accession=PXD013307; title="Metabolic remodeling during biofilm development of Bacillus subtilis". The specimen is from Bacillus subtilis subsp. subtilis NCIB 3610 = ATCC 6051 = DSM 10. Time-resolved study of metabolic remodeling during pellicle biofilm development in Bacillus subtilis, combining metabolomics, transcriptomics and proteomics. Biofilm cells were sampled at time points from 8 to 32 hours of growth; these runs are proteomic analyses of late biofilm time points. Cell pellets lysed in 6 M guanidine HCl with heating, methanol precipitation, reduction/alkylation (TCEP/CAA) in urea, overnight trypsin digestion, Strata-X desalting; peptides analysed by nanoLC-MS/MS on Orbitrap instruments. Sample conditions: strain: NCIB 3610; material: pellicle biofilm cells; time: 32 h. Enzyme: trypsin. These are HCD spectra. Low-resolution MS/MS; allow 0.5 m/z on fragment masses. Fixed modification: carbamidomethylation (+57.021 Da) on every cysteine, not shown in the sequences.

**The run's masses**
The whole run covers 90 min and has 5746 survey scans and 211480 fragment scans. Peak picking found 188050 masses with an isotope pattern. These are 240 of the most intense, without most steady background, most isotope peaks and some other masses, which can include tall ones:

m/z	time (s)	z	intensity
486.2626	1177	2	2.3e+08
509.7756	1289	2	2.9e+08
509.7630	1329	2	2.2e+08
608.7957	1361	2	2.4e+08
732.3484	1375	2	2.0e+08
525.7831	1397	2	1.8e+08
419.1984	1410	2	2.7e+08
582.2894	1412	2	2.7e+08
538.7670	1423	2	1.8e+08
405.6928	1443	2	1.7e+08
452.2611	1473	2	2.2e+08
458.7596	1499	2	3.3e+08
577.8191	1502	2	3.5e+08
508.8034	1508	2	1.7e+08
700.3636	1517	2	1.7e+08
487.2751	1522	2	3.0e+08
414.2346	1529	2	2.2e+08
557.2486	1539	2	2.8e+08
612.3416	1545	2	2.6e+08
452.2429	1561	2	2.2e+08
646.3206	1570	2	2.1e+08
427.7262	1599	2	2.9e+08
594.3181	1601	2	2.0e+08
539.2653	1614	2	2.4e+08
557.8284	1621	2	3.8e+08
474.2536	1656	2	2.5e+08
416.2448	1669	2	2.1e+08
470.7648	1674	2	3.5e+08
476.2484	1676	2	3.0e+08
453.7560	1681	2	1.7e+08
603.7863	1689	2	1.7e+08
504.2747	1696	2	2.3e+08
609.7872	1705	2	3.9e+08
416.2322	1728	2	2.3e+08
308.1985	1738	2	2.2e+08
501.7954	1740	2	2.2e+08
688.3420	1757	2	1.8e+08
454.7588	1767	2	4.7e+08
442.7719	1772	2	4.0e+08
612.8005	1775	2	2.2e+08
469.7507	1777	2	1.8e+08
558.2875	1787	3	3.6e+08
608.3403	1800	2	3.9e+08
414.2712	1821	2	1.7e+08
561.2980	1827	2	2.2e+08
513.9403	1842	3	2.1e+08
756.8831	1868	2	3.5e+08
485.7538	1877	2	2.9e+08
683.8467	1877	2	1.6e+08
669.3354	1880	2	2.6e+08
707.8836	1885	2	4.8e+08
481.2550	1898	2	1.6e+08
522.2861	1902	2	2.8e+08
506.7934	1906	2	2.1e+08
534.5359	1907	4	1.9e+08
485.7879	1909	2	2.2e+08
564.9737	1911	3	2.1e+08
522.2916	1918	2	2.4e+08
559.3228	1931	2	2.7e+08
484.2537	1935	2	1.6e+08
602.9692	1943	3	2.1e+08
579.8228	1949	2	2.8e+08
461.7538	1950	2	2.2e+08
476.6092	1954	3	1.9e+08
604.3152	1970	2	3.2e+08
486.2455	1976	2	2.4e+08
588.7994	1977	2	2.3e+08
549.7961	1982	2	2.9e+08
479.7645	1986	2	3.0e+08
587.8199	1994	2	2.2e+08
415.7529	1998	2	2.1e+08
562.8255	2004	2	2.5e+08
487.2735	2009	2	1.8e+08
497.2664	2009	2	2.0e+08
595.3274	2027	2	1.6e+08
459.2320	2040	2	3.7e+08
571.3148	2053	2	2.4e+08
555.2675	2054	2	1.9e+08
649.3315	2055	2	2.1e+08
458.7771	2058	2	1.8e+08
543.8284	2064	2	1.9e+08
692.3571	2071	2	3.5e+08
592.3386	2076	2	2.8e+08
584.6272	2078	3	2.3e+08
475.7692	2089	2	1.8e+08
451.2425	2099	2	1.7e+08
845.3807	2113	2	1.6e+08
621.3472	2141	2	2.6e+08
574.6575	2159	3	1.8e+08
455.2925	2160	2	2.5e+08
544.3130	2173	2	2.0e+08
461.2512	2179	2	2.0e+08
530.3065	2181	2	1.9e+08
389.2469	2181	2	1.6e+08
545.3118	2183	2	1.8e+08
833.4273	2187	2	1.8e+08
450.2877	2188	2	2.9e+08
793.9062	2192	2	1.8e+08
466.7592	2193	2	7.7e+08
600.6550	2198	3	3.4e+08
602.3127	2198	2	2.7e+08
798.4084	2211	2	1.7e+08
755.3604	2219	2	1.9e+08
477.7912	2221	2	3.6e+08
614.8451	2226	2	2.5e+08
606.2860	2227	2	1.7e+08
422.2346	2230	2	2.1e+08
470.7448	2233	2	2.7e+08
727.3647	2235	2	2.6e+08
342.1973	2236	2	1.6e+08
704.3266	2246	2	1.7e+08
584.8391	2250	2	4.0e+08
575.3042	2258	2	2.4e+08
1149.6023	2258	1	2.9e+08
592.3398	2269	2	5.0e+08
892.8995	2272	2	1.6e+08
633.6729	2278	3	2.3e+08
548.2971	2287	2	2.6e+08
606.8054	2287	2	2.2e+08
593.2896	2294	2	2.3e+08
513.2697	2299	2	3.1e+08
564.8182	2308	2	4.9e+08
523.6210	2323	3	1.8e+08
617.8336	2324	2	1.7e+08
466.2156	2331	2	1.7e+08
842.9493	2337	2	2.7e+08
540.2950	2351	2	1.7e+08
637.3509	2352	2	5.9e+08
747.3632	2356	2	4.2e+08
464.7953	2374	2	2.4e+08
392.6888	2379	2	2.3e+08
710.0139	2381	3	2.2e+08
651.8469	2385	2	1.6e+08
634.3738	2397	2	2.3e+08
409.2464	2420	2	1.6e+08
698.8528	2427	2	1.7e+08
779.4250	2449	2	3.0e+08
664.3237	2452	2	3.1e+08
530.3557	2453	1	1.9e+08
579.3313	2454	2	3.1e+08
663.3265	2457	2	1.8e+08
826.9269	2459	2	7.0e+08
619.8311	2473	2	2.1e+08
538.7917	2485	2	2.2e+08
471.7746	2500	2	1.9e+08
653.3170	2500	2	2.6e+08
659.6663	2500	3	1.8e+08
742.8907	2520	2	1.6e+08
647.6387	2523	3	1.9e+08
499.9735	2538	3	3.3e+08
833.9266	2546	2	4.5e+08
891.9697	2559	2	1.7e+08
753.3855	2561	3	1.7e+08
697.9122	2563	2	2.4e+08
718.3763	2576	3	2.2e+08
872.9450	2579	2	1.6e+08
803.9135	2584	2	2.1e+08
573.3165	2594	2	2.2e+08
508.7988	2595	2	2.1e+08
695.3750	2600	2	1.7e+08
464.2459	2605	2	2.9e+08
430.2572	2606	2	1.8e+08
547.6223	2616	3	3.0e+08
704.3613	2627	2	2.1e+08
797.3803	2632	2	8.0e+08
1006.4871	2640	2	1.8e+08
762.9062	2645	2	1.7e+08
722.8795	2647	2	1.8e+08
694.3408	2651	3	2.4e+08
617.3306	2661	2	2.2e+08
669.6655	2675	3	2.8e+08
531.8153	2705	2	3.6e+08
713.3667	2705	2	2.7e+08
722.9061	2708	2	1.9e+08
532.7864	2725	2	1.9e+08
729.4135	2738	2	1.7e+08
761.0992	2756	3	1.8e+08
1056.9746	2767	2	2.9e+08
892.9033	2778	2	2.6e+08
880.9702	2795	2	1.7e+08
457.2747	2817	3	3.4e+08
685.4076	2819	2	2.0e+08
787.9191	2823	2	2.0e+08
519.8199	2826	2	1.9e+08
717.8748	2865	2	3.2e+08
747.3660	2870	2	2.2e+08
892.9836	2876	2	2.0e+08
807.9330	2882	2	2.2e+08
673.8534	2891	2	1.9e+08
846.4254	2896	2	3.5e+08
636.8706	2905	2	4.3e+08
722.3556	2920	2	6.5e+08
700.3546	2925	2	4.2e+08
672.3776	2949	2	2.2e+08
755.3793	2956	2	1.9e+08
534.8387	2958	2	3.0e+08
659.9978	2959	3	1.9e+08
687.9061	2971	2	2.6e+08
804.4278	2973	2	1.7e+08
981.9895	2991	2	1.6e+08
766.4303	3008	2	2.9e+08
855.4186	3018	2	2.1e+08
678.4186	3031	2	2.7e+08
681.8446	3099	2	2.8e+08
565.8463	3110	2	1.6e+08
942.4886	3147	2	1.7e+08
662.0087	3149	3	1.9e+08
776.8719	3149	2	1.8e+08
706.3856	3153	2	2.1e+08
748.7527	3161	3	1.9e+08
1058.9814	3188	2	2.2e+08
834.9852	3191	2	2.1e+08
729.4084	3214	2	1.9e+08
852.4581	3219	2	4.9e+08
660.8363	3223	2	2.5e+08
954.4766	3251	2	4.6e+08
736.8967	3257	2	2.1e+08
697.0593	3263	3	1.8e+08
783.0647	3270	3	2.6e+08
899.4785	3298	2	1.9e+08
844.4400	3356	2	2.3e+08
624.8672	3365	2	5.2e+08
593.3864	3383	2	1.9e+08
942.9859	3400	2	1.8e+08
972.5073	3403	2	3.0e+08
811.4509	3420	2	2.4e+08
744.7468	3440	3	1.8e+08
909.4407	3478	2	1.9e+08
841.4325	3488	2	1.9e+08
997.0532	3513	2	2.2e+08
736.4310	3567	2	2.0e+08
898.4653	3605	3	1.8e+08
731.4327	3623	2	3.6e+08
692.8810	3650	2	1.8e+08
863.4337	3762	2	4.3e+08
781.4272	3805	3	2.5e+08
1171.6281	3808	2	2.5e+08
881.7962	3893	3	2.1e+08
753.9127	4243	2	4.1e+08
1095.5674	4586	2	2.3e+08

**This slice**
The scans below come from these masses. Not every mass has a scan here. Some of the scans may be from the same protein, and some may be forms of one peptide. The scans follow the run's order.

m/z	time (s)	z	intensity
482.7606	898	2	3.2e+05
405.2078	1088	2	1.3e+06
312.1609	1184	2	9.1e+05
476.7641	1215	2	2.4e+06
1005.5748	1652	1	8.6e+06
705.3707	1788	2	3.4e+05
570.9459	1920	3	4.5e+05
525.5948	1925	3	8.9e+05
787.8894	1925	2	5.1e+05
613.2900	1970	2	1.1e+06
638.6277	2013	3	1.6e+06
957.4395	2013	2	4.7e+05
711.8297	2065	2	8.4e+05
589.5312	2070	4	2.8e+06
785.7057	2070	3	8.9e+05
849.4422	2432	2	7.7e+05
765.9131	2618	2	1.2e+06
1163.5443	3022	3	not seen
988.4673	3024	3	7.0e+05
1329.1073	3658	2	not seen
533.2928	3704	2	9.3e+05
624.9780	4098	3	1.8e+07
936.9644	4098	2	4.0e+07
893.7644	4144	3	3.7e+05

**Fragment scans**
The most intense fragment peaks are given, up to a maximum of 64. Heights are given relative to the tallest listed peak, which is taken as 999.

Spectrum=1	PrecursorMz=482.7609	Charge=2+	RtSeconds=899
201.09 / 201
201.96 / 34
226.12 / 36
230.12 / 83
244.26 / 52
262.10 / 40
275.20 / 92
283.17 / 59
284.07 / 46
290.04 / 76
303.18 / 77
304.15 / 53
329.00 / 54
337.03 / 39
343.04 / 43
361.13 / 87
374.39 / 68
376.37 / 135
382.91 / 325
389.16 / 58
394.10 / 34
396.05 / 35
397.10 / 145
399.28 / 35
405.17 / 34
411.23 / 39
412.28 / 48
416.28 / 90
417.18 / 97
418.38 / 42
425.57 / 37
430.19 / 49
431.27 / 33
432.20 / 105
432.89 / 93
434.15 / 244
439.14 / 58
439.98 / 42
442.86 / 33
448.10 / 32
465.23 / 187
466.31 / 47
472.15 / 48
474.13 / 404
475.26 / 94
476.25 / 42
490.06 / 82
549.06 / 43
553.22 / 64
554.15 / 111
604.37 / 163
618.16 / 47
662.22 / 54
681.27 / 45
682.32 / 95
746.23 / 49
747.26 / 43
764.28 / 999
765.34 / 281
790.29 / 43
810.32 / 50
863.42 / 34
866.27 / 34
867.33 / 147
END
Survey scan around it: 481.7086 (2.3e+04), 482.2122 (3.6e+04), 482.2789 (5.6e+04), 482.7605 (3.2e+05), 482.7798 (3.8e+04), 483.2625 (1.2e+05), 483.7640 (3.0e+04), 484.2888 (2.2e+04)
Hits:
* TVCEVTKK: 99%
Source protein: Uncharacterized protein YxjI (yxjI, P94352)
Fragment matches: 275.20 = y2 | 376.37 = y3 | 475.26 = y4 | 604.37 = y5 | 764.28 = y6 | 382.91 = y6++ | 863.42 = y7 | 432.20 = y7++ | 201.09 = b2 | 361.13 = b3 | 490.06 = b4 | 343.04 = b3-H2O | 472.15 = b4-H2O | 474.13 = p-H2O++ | 765.34 = y6 13C

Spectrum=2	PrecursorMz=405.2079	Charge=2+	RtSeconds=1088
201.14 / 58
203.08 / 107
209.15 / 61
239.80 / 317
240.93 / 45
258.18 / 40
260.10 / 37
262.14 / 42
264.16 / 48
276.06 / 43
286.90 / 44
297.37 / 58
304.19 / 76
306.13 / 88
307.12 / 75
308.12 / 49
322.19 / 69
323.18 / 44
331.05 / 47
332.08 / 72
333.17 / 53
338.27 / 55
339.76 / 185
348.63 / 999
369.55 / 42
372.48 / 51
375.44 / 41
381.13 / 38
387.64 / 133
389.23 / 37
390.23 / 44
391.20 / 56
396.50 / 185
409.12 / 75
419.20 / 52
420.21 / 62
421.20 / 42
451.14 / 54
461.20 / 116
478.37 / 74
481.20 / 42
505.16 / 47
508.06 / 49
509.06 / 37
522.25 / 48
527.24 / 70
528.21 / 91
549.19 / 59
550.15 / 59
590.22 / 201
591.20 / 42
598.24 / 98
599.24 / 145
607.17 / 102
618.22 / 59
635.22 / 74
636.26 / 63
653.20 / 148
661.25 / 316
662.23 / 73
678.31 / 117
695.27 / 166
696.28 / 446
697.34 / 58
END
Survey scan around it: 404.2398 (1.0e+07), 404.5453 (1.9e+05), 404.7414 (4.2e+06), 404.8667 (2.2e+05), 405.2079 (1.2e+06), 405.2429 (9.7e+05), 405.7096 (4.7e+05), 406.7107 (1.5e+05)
Hits:
* LFSAEKD: 65%
Source protein: Uncharacterized protein (SC09_contig8orf00087, A0A0D1I6P0), if the peptide is right
Fragment matches: 262.14 = y2 | 391.20 = y3 | 549.19 = y5 | 696.28 = y6 | 348.63 = y6++ | 419.20 = b4 | 678.31 = y6-H2O | 339.76 = y6-H2O++ | 396.50 = p-H2O++ | 697.34 = y6 13C

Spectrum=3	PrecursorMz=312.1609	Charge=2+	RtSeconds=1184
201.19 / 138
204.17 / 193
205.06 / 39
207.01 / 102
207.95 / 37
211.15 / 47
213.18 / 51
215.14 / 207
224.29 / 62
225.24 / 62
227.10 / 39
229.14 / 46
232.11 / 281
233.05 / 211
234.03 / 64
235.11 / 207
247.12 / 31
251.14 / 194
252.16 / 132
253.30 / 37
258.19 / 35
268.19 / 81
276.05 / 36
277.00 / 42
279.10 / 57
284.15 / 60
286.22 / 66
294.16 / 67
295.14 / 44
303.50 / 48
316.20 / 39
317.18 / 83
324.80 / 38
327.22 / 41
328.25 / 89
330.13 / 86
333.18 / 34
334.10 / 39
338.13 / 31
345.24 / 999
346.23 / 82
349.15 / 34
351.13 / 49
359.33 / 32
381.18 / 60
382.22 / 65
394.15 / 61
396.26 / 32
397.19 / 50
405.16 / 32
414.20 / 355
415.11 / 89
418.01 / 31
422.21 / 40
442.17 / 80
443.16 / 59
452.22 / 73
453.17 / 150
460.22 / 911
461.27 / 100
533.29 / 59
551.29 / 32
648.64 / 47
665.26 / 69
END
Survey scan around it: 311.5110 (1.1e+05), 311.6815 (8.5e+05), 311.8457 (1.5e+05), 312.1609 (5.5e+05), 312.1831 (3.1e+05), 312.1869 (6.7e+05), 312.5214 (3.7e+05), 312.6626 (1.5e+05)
Hits: unknown

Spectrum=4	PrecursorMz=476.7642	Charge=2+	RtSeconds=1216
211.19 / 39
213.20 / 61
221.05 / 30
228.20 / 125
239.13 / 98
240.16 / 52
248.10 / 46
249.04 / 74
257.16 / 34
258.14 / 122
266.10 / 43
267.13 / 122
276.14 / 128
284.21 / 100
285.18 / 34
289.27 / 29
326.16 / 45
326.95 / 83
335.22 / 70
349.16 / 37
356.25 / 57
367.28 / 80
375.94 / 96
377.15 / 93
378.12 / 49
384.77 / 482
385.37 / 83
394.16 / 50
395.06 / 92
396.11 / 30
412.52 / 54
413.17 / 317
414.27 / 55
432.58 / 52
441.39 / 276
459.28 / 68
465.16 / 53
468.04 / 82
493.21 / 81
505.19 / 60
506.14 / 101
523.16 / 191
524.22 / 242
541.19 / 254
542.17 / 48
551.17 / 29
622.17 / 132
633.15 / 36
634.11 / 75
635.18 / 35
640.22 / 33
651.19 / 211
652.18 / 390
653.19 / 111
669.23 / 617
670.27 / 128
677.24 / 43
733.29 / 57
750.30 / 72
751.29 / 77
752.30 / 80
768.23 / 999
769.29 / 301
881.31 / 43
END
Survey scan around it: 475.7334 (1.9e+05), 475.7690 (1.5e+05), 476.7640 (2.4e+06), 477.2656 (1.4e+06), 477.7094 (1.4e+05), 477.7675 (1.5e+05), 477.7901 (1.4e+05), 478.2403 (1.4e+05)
Hits:
* ALVQQHEK: 99%
Source protein: UPF0342 protein YheA (yheA, O07542)
Fragment matches: 276.14 = y2 | 413.17 = y3 | 541.19 = y4 | 669.23 = y5 | 768.23 = y6 | 384.77 = y6++ | 441.39 = y7++ | 284.21 = b3 | 677.24 = b6 | 258.14 = y2-H2O | 524.22 = y4-NH3 | 750.30 = y6-H2O | 751.29 = y6-NH3 | 266.10 = b3-H2O | 267.13 = b3-NH3 | 394.16 = b4-H2O | 523.16 = b5-NH3 or y4-H2O | 468.04 = p-H2O++ | 414.27 = y3 13C | 542.17 = y4 13C | 670.27 = y5 13C | 769.29 = y6 13C

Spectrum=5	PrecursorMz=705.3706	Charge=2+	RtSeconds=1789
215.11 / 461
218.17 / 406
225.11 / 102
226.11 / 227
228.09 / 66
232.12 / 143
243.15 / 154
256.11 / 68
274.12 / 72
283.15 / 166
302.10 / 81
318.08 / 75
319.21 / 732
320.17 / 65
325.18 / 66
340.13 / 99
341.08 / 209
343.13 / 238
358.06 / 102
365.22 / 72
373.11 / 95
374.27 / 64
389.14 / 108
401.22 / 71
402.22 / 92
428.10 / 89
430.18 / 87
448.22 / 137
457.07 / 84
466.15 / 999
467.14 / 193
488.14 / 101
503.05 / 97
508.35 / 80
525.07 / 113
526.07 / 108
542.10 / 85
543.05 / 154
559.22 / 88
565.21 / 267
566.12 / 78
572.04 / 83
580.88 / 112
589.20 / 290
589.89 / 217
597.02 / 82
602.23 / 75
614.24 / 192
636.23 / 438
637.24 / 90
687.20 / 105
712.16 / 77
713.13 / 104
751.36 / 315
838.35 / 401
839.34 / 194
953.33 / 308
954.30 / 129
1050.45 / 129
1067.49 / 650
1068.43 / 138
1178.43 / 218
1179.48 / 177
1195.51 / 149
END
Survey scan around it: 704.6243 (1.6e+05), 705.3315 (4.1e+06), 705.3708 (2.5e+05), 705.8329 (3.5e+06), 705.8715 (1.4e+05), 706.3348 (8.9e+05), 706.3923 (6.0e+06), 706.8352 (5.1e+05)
Hits: unidentified

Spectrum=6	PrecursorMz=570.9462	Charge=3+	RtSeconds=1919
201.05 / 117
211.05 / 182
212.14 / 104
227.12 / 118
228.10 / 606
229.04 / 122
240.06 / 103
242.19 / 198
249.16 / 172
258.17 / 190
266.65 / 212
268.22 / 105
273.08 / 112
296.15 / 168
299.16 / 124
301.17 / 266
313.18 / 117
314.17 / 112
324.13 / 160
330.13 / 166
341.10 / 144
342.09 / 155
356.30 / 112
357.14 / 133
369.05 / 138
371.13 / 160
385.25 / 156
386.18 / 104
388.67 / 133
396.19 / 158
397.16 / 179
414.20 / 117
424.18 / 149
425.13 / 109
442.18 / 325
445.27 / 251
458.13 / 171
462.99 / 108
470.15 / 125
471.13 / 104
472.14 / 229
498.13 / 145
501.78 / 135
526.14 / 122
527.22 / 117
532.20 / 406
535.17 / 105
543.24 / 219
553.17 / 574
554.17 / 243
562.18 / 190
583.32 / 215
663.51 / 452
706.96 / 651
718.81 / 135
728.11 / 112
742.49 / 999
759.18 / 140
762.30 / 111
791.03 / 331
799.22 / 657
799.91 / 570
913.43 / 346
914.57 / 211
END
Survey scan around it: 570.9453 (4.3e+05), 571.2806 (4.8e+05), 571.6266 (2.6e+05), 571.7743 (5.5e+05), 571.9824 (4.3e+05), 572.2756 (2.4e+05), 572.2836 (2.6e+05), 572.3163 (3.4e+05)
Hits:
* INASCYLIEDGSGRR: 99%
Source protein: Uncharacterized protein YtrP (ytrP, O34325)
Fragment matches: 532.20 = y5 | 388.67 = y7++ | 445.27 = y8++ | 501.78 = y9++ | 583.32 = y10++ | 663.51 = y11++ | 706.96 = y12++ | 742.49 = y13++ | 799.22 = y14++ | 228.10 = b2 | 299.16 = b3 | 313.18 = y2-H2O

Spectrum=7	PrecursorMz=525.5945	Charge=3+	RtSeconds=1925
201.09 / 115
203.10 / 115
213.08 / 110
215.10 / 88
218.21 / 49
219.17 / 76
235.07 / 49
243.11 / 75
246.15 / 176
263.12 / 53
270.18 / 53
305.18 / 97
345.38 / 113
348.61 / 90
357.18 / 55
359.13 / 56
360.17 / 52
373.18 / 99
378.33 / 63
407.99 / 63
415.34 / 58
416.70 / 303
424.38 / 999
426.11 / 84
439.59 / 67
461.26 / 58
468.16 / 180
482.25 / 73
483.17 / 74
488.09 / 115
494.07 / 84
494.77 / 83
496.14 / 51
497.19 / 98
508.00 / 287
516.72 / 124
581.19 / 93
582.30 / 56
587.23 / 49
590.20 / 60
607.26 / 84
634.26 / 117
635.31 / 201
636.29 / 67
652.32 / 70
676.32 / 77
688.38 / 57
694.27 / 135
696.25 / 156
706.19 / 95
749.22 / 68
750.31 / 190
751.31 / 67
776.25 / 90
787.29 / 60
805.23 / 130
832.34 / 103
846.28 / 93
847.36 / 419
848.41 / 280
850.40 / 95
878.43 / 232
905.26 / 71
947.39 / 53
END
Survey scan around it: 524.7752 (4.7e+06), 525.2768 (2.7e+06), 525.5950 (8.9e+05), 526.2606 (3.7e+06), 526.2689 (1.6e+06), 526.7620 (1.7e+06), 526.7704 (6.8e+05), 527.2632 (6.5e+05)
Hits:
* ELVHEADEALYSAK: 90%
Source protein: Uncharacterized protein YtrP (ytrP, O34325)
Fragment matches: 218.21 = y2 | 305.18 = y3 | 468.16 = y4 | 581.19 = y5 | 652.32 = y6 | 243.11 = b2 | 201.09 = y2-NH3 | 635.31 = y6-NH3 | 461.26 = b4-H2O | 590.20 = b5-H2O | 215.10 = a2 | 636.29 = y6-NH3 13C

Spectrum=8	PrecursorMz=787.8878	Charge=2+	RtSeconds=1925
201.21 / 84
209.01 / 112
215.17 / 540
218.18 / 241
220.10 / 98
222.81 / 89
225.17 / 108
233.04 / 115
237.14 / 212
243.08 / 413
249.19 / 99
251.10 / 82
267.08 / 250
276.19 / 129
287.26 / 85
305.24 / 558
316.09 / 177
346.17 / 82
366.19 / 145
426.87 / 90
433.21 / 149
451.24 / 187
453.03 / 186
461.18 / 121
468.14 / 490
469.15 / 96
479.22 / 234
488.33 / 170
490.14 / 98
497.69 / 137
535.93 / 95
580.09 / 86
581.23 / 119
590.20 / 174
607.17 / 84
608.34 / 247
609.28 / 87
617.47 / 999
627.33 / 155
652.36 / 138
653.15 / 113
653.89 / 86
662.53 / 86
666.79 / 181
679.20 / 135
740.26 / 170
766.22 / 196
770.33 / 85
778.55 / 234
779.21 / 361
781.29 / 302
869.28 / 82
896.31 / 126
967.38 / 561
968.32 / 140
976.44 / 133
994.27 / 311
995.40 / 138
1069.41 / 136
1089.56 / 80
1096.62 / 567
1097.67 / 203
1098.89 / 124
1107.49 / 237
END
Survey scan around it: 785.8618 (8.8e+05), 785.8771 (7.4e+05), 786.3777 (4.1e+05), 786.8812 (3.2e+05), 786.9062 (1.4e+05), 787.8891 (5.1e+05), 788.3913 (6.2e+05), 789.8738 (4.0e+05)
Same neutral mass as scan 7, in a different charge state and at about the same time. Shared peaks include scan 7's b2, y2, y3, y4, y5 and y6.
Hits:
* ELVHEADEALYSAK: 99%
Source protein: Uncharacterized protein YtrP (ytrP, O34325)
Fragment matches: 218.18 = y2 | 305.24 = y3 | 468.14 = y4 | 581.23 = y5 | 652.36 = y6 | 781.29 = y7 | 896.31 = y8 | 967.38 = y9 | 1096.62 = y10 | 617.47 = y11++ | 666.79 = y12++ | 243.08 = b2 | 479.22 = b4 | 608.34 = b5 | 679.20 = b6 | 994.27 = b9 | 1107.49 = b10 | 225.17 = b2-H2O | 461.18 = b4-H2O | 590.20 = b5-H2O | 976.44 = b9-H2O | 1089.56 = b10-H2O | 215.17 = a2 | 451.24 = a4 or y4-NH3 | 779.21 = p-H2O++ | 469.15 = y4 13C | 609.28 = b5 13C | 968.32 = y9 13C | 995.40 = b9 13C | 1097.67 = y10 13C

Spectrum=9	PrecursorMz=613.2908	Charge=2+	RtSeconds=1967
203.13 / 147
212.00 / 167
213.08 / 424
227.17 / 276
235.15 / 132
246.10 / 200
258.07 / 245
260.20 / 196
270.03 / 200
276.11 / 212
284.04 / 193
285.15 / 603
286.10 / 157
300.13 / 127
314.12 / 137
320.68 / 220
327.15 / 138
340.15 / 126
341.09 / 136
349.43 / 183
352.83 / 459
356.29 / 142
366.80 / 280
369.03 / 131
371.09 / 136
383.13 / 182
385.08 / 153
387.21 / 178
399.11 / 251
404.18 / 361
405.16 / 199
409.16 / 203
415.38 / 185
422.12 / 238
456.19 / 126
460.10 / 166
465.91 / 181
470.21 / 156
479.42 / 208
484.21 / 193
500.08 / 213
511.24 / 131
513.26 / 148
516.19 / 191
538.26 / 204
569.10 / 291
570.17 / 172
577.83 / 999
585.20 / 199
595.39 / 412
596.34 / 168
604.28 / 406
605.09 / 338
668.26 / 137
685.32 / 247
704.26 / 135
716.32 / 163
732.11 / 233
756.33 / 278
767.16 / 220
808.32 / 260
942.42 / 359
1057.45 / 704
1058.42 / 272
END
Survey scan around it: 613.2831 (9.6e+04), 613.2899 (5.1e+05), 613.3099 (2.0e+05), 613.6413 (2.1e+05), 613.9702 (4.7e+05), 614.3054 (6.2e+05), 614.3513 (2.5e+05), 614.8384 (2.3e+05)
Hits:
* APDGEAFEYVK: 99%
Source protein: Manganese catalase (ydbD, P80878) (or a close relative)
Fragment matches: 246.10 = y2 | 409.16 = y3 | 538.26 = y4 | 685.32 = y5 | 756.33 = y6 | 942.42 = y8 | 1057.45 = y9 | 577.83 = y10++ | 284.04 = b3 | 341.09 = b4 | 470.21 = b5 | 668.26 = y5-NH3 | 604.28 = p-H2O++ | 1058.42 = y9 13C

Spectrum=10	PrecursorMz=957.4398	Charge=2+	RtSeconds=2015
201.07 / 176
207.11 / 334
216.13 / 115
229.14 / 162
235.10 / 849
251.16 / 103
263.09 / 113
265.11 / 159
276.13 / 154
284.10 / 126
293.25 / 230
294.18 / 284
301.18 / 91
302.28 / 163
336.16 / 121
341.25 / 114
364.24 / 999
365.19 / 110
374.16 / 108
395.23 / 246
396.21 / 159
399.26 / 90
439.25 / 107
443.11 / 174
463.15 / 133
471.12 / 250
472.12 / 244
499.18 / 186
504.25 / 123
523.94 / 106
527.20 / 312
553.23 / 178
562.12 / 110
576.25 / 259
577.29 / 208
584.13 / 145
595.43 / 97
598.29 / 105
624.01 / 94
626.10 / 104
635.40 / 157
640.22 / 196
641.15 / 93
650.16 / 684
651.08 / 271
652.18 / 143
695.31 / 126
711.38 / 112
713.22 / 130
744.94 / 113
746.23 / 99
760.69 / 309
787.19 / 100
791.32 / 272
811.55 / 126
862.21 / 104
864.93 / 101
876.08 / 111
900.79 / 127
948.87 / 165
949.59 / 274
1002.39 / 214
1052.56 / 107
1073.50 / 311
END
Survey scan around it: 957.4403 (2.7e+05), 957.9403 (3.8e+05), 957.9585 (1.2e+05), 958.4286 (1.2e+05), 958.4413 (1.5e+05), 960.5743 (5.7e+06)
Hits:
* DAFHIYDRDEQETFK: 99%
Source protein: Uncharacterized protein YxjI (yxjI, P94352)
Fragment matches: 294.18 = y2 | 395.23 = y3 | 1052.56 = y8 | 527.20 = y8++ | 471.12 = b4 | 862.21 = b7 | 760.69 = b12++ | 276.13 = y2-H2O | 443.11 = a4 | 584.13 = b5 or y9++

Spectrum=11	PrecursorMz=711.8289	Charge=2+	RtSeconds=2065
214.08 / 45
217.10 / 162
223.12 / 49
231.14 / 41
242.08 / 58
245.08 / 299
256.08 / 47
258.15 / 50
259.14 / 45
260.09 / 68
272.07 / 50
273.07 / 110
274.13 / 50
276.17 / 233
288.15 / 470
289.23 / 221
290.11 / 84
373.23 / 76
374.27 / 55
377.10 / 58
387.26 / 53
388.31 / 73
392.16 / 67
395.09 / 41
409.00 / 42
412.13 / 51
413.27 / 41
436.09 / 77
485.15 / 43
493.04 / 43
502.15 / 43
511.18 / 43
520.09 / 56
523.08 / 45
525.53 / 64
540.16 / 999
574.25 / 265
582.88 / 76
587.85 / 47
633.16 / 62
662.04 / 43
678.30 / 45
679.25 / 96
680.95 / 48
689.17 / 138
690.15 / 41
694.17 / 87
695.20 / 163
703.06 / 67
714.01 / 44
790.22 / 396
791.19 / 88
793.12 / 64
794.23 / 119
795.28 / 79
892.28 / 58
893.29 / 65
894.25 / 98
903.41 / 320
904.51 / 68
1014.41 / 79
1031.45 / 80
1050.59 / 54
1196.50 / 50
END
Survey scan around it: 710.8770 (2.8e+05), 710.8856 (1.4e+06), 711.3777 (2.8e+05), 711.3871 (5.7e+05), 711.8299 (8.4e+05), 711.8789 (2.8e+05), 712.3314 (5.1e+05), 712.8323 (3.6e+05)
Hits:
* DEFQLTDGENVR: 99%
Source protein: Uncharacterized protein YxjI (yxjI, P94352)
Fragment matches: 274.13 = y2 | 388.31 = y3 | 574.25 = y5 | 689.17 = y6 | 790.22 = y7 | 903.41 = y8 | 1031.45 = y9 | 245.08 = b2 | 392.16 = b3 | 520.09 = b4 | 633.16 = b5 | 256.08 = y2-H2O | 1014.41 = y9-NH3 | 502.15 = b4-H2O | 217.10 = a2 | 690.15 = y6 13C | 791.19 = y7 13C | 904.51 = y8 13C

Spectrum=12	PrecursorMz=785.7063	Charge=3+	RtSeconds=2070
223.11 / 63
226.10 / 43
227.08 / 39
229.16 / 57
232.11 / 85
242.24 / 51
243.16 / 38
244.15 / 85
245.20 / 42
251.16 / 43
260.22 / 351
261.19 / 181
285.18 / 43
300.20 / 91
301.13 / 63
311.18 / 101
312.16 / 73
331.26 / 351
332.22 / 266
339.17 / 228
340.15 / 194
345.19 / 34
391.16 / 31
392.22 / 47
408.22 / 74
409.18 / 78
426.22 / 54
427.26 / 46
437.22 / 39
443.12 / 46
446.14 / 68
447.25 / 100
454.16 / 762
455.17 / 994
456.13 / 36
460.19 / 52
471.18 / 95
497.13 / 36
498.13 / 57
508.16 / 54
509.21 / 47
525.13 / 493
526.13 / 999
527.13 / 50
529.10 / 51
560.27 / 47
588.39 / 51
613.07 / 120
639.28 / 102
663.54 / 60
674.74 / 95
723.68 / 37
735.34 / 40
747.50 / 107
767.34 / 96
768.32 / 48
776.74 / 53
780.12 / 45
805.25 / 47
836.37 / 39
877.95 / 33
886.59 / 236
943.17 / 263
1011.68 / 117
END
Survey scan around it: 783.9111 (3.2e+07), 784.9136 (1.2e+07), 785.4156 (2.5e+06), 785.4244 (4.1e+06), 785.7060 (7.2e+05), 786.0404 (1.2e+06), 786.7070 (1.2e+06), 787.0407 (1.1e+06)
Against scan 10, this peptide measures about 441.23 Da heavier. Recurring here: that scan's b4. Shifted by that mass: that scan's y2 to 735.34 (y6 here), y3 to 836.37 (y7 here).
Hits:
* DAFHIYDRDEQETFKVEGR: 90%
Source protein: Uncharacterized protein YxjI (yxjI, P94352)
Fragment matches: 232.11 = y2 | 460.19 = y4 | 588.39 = y5 | 735.34 = y6 | 836.37 = y7 | 886.59 = y14++ | 943.17 = y15++ | 1011.68 = y16++ | 674.74 = y16+++ | 471.18 = b4

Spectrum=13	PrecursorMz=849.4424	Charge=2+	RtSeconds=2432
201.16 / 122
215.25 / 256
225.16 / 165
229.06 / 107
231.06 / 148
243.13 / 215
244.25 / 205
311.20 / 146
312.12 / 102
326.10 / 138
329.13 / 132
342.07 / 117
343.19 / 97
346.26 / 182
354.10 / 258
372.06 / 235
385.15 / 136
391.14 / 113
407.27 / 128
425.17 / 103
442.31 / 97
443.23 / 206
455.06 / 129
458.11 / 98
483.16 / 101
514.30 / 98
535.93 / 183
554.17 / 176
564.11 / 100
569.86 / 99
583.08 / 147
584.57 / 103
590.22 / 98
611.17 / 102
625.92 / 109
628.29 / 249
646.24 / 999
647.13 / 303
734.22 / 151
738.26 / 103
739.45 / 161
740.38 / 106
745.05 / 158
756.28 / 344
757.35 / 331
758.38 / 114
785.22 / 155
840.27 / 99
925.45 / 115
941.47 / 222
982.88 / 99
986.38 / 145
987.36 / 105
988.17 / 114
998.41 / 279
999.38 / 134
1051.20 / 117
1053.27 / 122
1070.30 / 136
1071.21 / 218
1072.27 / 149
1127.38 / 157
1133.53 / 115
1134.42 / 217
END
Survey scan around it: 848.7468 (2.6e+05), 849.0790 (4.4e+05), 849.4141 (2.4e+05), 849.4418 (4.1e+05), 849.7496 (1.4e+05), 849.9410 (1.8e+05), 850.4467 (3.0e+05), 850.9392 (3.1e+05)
Hits:
* ELEAQEGPVVPGTFPK: 99%
Source protein: Manganese catalase (ydbD, P80878) (or a close relative)
Fragment matches: 391.14 = y3 | 646.24 = y6 | 941.47 = y9 | 998.41 = y10 | 1127.38 = y11 | 243.13 = b2 | 372.06 = b3 | 443.23 = b4 | 225.16 = b2-H2O | 354.10 = b3-H2O | 425.17 = b4-H2O | 554.17 = b5-NH3 | 628.29 = y6-H2O or y12++ | 840.27 = p-H2O++ | 647.13 = y6 13C | 999.38 = y10 13C

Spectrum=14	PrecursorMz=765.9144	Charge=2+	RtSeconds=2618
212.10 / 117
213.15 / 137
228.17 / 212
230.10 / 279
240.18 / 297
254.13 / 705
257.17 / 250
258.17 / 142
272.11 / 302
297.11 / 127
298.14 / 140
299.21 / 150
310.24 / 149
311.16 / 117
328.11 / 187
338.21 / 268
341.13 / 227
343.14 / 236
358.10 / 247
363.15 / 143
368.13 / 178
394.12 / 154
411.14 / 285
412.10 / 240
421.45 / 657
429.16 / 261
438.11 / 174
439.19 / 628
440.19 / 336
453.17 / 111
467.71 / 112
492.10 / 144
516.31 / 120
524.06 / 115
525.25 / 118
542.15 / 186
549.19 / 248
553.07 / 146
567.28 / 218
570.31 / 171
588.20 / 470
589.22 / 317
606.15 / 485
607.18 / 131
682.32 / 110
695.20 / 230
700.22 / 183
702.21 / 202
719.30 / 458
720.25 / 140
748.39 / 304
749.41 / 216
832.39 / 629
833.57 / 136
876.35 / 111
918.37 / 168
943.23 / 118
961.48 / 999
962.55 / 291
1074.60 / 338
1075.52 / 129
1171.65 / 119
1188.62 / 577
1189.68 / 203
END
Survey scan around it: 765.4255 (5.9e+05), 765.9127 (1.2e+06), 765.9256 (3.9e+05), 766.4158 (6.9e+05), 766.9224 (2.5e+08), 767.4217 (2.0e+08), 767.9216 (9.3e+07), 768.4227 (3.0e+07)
Hits:
* ASIANLELINETSR: 99%
Source protein: Uncharacterized protein YtrP (ytrP, O34325)
Fragment matches: 363.15 = y3 | 492.10 = y4 | 606.15 = y5 | 719.30 = y6 | 832.39 = y7 | 961.48 = y8 | 1074.60 = y9 | 1188.62 = y10 | 272.11 = b3 | 343.14 = b4 | 570.31 = b6 | 588.20 = y5-H2O | 254.13 = b3-H2O | 439.19 = b5-H2O | 682.32 = b7-NH3 | 429.16 = a5 | 607.18 = y5 13C | 720.25 = y6 13C | 833.57 = y7 13C | 962.55 = y8 13C | 1075.52 = y9 13C | 1189.68 = y10 13C

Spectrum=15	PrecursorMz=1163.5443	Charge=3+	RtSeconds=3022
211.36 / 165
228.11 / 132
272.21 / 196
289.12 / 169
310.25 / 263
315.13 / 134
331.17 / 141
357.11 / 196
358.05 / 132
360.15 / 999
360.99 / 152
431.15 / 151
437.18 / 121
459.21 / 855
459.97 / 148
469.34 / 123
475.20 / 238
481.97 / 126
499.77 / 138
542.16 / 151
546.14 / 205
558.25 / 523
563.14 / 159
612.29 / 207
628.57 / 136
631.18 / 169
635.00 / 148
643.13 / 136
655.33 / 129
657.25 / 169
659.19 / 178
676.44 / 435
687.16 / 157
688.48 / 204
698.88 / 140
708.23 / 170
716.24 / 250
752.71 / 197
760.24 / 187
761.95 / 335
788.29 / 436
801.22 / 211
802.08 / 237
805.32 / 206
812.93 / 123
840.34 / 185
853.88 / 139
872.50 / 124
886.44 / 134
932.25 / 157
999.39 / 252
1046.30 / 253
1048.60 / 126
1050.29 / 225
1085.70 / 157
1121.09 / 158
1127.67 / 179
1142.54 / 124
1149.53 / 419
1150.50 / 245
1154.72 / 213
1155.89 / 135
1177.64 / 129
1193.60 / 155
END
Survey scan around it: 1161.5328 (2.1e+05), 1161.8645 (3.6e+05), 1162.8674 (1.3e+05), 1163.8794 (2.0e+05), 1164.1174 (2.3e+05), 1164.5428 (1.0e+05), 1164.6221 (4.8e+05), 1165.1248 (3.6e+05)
Hits: unidentified

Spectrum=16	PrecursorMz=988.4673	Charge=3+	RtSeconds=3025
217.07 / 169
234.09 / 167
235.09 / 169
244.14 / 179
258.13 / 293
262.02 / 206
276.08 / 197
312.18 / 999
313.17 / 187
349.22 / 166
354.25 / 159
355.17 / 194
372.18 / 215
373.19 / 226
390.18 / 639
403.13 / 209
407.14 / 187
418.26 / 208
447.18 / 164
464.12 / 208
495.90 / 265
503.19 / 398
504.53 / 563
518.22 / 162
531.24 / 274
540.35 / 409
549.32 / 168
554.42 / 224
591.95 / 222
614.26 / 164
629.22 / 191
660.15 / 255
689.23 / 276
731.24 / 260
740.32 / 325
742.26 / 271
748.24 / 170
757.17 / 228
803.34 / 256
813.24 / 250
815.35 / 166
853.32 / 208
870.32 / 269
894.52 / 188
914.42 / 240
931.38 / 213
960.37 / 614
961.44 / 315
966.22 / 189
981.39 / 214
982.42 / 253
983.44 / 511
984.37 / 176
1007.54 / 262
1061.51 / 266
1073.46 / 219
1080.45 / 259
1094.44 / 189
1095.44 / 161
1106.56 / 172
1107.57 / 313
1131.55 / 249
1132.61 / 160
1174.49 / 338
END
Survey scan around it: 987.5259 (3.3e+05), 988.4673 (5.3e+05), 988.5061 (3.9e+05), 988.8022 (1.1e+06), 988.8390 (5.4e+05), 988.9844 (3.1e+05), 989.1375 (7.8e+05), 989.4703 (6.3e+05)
Hits:
* QEFSHQLINFSEGEVSAEQNWLNEK: 99%
Source protein: Manganese catalase (ydbD, P80878)
Fragment matches: 276.08 = y2 | 390.18 = y3 | 503.19 = y4 | 689.23 = y5 | 803.34 = y6 | 931.38 = y7 | 1131.55 = y9 | 629.22 = b5 | 757.17 = b6 | 870.32 = b7 | 983.44 = b8 | 549.32 = b9++ | 731.24 = b12++ | 914.42 = y7-NH3 | 853.32 = b7-NH3 | 1080.45 = b9-NH3 | 464.12 = a4 | 258.13 = b2 or y2-H2O | 984.37 = b8 13C | 1132.61 = y9 13C

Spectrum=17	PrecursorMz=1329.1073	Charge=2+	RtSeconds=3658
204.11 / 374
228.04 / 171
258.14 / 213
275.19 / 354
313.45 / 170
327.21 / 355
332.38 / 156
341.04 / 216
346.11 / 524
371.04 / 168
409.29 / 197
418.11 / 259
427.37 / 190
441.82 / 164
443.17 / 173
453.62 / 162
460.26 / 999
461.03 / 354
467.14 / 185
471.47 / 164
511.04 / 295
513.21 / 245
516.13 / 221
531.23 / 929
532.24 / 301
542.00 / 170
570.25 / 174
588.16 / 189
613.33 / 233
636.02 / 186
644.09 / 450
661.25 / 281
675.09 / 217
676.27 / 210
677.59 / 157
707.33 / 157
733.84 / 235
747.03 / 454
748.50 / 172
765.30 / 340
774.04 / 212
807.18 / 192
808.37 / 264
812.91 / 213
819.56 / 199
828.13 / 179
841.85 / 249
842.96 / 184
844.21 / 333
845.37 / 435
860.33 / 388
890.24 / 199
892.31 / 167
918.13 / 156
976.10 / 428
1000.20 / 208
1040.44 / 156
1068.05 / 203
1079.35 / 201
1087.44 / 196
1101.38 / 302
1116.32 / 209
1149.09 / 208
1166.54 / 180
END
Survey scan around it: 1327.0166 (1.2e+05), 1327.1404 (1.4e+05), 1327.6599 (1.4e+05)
Hits:
* AEGTGDSFLTDACLDEMSLLANAAGK: 90%
Source protein: Uncharacterized protein YtrP (ytrP, O34325)
Fragment matches: 204.11 = y2 | 275.19 = y3 | 346.11 = y4 | 460.26 = y5 | 531.23 = y6 | 747.03 = y14++ | 765.30 = b8 | 443.17 = y5-NH3 | 341.04 = b4-H2O | 860.33 = b9-H2O | 258.14 = b3 or y3-NH3 | 513.21 = b6-H2O or y6-H2O | 532.24 = y6 13C

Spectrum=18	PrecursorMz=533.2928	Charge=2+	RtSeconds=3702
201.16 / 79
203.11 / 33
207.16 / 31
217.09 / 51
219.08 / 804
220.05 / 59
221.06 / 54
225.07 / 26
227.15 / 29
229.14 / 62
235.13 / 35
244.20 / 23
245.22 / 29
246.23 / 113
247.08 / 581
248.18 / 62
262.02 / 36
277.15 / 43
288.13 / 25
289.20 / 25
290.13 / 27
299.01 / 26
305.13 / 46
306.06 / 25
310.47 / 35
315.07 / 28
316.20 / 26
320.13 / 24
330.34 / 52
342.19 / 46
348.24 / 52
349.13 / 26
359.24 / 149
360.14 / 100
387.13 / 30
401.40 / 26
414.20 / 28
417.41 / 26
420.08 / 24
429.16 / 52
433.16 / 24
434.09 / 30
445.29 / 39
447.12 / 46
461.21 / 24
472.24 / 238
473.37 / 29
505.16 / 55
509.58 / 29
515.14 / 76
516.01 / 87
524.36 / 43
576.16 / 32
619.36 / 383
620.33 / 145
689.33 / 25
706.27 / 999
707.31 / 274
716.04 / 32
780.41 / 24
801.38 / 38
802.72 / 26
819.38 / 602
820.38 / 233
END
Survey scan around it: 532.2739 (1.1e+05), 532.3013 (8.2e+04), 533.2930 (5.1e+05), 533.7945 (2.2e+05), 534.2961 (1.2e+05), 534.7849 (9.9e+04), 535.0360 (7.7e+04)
Hits:
* DMLSFLLAR: 90%
* DMLSFLIAR: 5%
Source protein: Manganese catalase (ydbD, P80878) (or a close relative)
Fragment matches (best match): 246.23 = y2 | 359.24 = y3 | 472.24 = y4 | 619.36 = y5 | 706.27 = y6 | 819.38 = y7 | 247.08 = b2 | 360.14 = b3 | 447.12 = b4 | 429.16 = b4-H2O | 576.16 = b5-H2O | 219.08 = a2 | 473.37 = y4 13C | 620.33 = y5 13C

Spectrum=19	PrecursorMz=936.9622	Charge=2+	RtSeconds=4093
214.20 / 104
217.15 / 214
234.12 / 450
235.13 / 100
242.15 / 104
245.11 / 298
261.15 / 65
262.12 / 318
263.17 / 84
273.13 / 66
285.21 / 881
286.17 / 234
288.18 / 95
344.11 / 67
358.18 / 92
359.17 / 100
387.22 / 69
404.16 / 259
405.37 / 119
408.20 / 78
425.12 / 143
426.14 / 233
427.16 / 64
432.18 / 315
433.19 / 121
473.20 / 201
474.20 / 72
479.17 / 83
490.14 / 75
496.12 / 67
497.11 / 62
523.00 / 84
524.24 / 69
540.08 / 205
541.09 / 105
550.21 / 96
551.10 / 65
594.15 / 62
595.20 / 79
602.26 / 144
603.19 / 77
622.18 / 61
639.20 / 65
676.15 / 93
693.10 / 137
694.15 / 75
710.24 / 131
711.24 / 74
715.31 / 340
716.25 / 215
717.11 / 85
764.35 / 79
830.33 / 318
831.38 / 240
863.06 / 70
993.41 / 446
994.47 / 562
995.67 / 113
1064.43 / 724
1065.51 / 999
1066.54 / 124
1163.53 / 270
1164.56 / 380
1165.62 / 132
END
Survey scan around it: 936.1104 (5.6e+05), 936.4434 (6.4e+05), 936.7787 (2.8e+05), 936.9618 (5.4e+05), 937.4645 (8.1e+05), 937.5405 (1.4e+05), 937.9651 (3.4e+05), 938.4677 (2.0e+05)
Hits:
* AVNFYDVAYDLENALR: 99%
Source protein: UPF0342 protein YheA (yheA, O07542)
Fragment matches: 288.18 = y2 | 359.17 = y3 | 473.20 = y4 | 602.26 = y5 | 715.31 = y6 | 830.33 = y7 | 993.41 = y8 | 1064.43 = y9 | 1163.53 = y10 | 285.21 = b3 | 432.18 = b4 | 595.20 = b5 | 710.24 = b6 | 404.16 = a4 | 433.19 = b4 13C | 474.20 = y4 13C | 711.24 = b6 13C

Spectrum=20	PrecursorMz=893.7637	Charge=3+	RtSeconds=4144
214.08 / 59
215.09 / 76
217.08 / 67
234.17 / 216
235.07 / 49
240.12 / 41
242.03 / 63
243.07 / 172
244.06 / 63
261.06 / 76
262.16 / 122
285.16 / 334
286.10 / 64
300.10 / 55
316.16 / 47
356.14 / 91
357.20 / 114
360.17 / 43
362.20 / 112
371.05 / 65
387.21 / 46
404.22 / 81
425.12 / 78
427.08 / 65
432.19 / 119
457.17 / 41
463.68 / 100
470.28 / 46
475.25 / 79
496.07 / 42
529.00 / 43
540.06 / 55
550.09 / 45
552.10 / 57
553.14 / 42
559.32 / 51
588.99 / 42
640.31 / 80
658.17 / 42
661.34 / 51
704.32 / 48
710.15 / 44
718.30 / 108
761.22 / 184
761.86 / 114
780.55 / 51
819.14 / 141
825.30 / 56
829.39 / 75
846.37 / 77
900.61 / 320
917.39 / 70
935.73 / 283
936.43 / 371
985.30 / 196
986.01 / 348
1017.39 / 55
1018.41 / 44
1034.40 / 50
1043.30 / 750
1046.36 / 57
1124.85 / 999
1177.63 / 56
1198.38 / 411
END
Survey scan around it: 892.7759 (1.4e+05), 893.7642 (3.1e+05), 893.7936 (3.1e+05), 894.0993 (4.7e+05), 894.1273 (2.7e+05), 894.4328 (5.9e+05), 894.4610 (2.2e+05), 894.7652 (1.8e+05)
Relative to scan 19, this peptide measures about 806.36 Da heavier. The peaks in common include that scan's b3, b4 and b6.
Hits:
* AVNFYDVAYDLENALRGSEEFTR: 90%
Source protein: UPF0342 protein YheA (yheA, O07542)
Fragment matches: 552.10 = y4 | 825.30 = y7 | 640.31 = y11++ | 761.22 = y13++ | 819.14 = y14++ | 900.61 = y15++ | 936.43 = y16++ | 985.30 = y17++ | 1124.85 = y19++ | 1198.38 = y20++ | 285.16 = b3 | 432.19 = b4 | 710.15 = b6 | 404.22 = a4 | 1043.30 = y18++ or b9

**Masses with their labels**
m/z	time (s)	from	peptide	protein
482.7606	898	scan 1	TVCEVTKK	yxjI
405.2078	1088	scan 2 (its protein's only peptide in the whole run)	LFSAEKD (uncertain)	Uncharacterized protein (A0A0D1I6P0), if the peptide is right (rests on one peptide)
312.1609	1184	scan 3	not assigned	-
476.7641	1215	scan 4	ALVQQHEK	yheA
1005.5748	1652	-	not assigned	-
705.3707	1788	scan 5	not assigned	-
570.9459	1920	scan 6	INASCYLIEDGSGRR	ytrP
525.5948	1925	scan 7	ELVHEADEALYSAK	ytrP
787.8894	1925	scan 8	ELVHEADEALYSAK	ytrP
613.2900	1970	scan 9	APDGEAFEYVK	ydbD (or a close relative)
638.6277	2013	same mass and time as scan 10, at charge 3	DAFHIYDRDEQETFK	yxjI
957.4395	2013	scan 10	DAFHIYDRDEQETFK	yxjI
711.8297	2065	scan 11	DEFQLTDGENVR	yxjI
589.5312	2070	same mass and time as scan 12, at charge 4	DAFHIYDRDEQETFKVEGR	yxjI
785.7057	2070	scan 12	DAFHIYDRDEQETFKVEGR	yxjI
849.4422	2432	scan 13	ELEAQEGPVVPGTFPK	ydbD (or a close relative)
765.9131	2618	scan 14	ASIANLELINETSR	ytrP
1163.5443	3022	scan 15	not assigned	-
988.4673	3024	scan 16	QEFSHQLINFSEGEVSAEQNWLNEK	ydbD
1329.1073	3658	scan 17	AEGTGDSFLTDACLDEMSLLANAAGK	ytrP
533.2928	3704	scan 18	DMLSFLLAR	ydbD (or a close relative)
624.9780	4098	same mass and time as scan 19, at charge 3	AVNFYDVAYDLENALR	yheA
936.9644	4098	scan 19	AVNFYDVAYDLENALR	yheA
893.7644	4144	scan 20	AVNFYDVAYDLENALRGSEEFTR	yheA

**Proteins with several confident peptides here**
- Scans 1, 10, 11 and 12: 4 peptides of Uncharacterized protein YxjI (yxjI, P94352). These scans cover residues 15-33, 73-80 and 104-115 of its 162 residues.
- Scans 4, 19 and 20: 3 peptides of UPF0342 protein YheA (yheA, O07542). These scans cover residues 2-24 and 75-82 of its 117 residues.
- Scans 6, 7, 8, 14 and 17: 4 peptides of Uncharacterized protein YtrP (ytrP, O34325). These scans cover residues 74-88, 226-251, 264-277 and 552-565 of its 579 residues.
- Scans 9, 13, 16 and 18: 4 peptides of Manganese catalase (ydbD, P80878). These scans cover residues 170-178, 192-207 and 212-247 of its 273 residues. 3 of the peptides could also come from a close relative.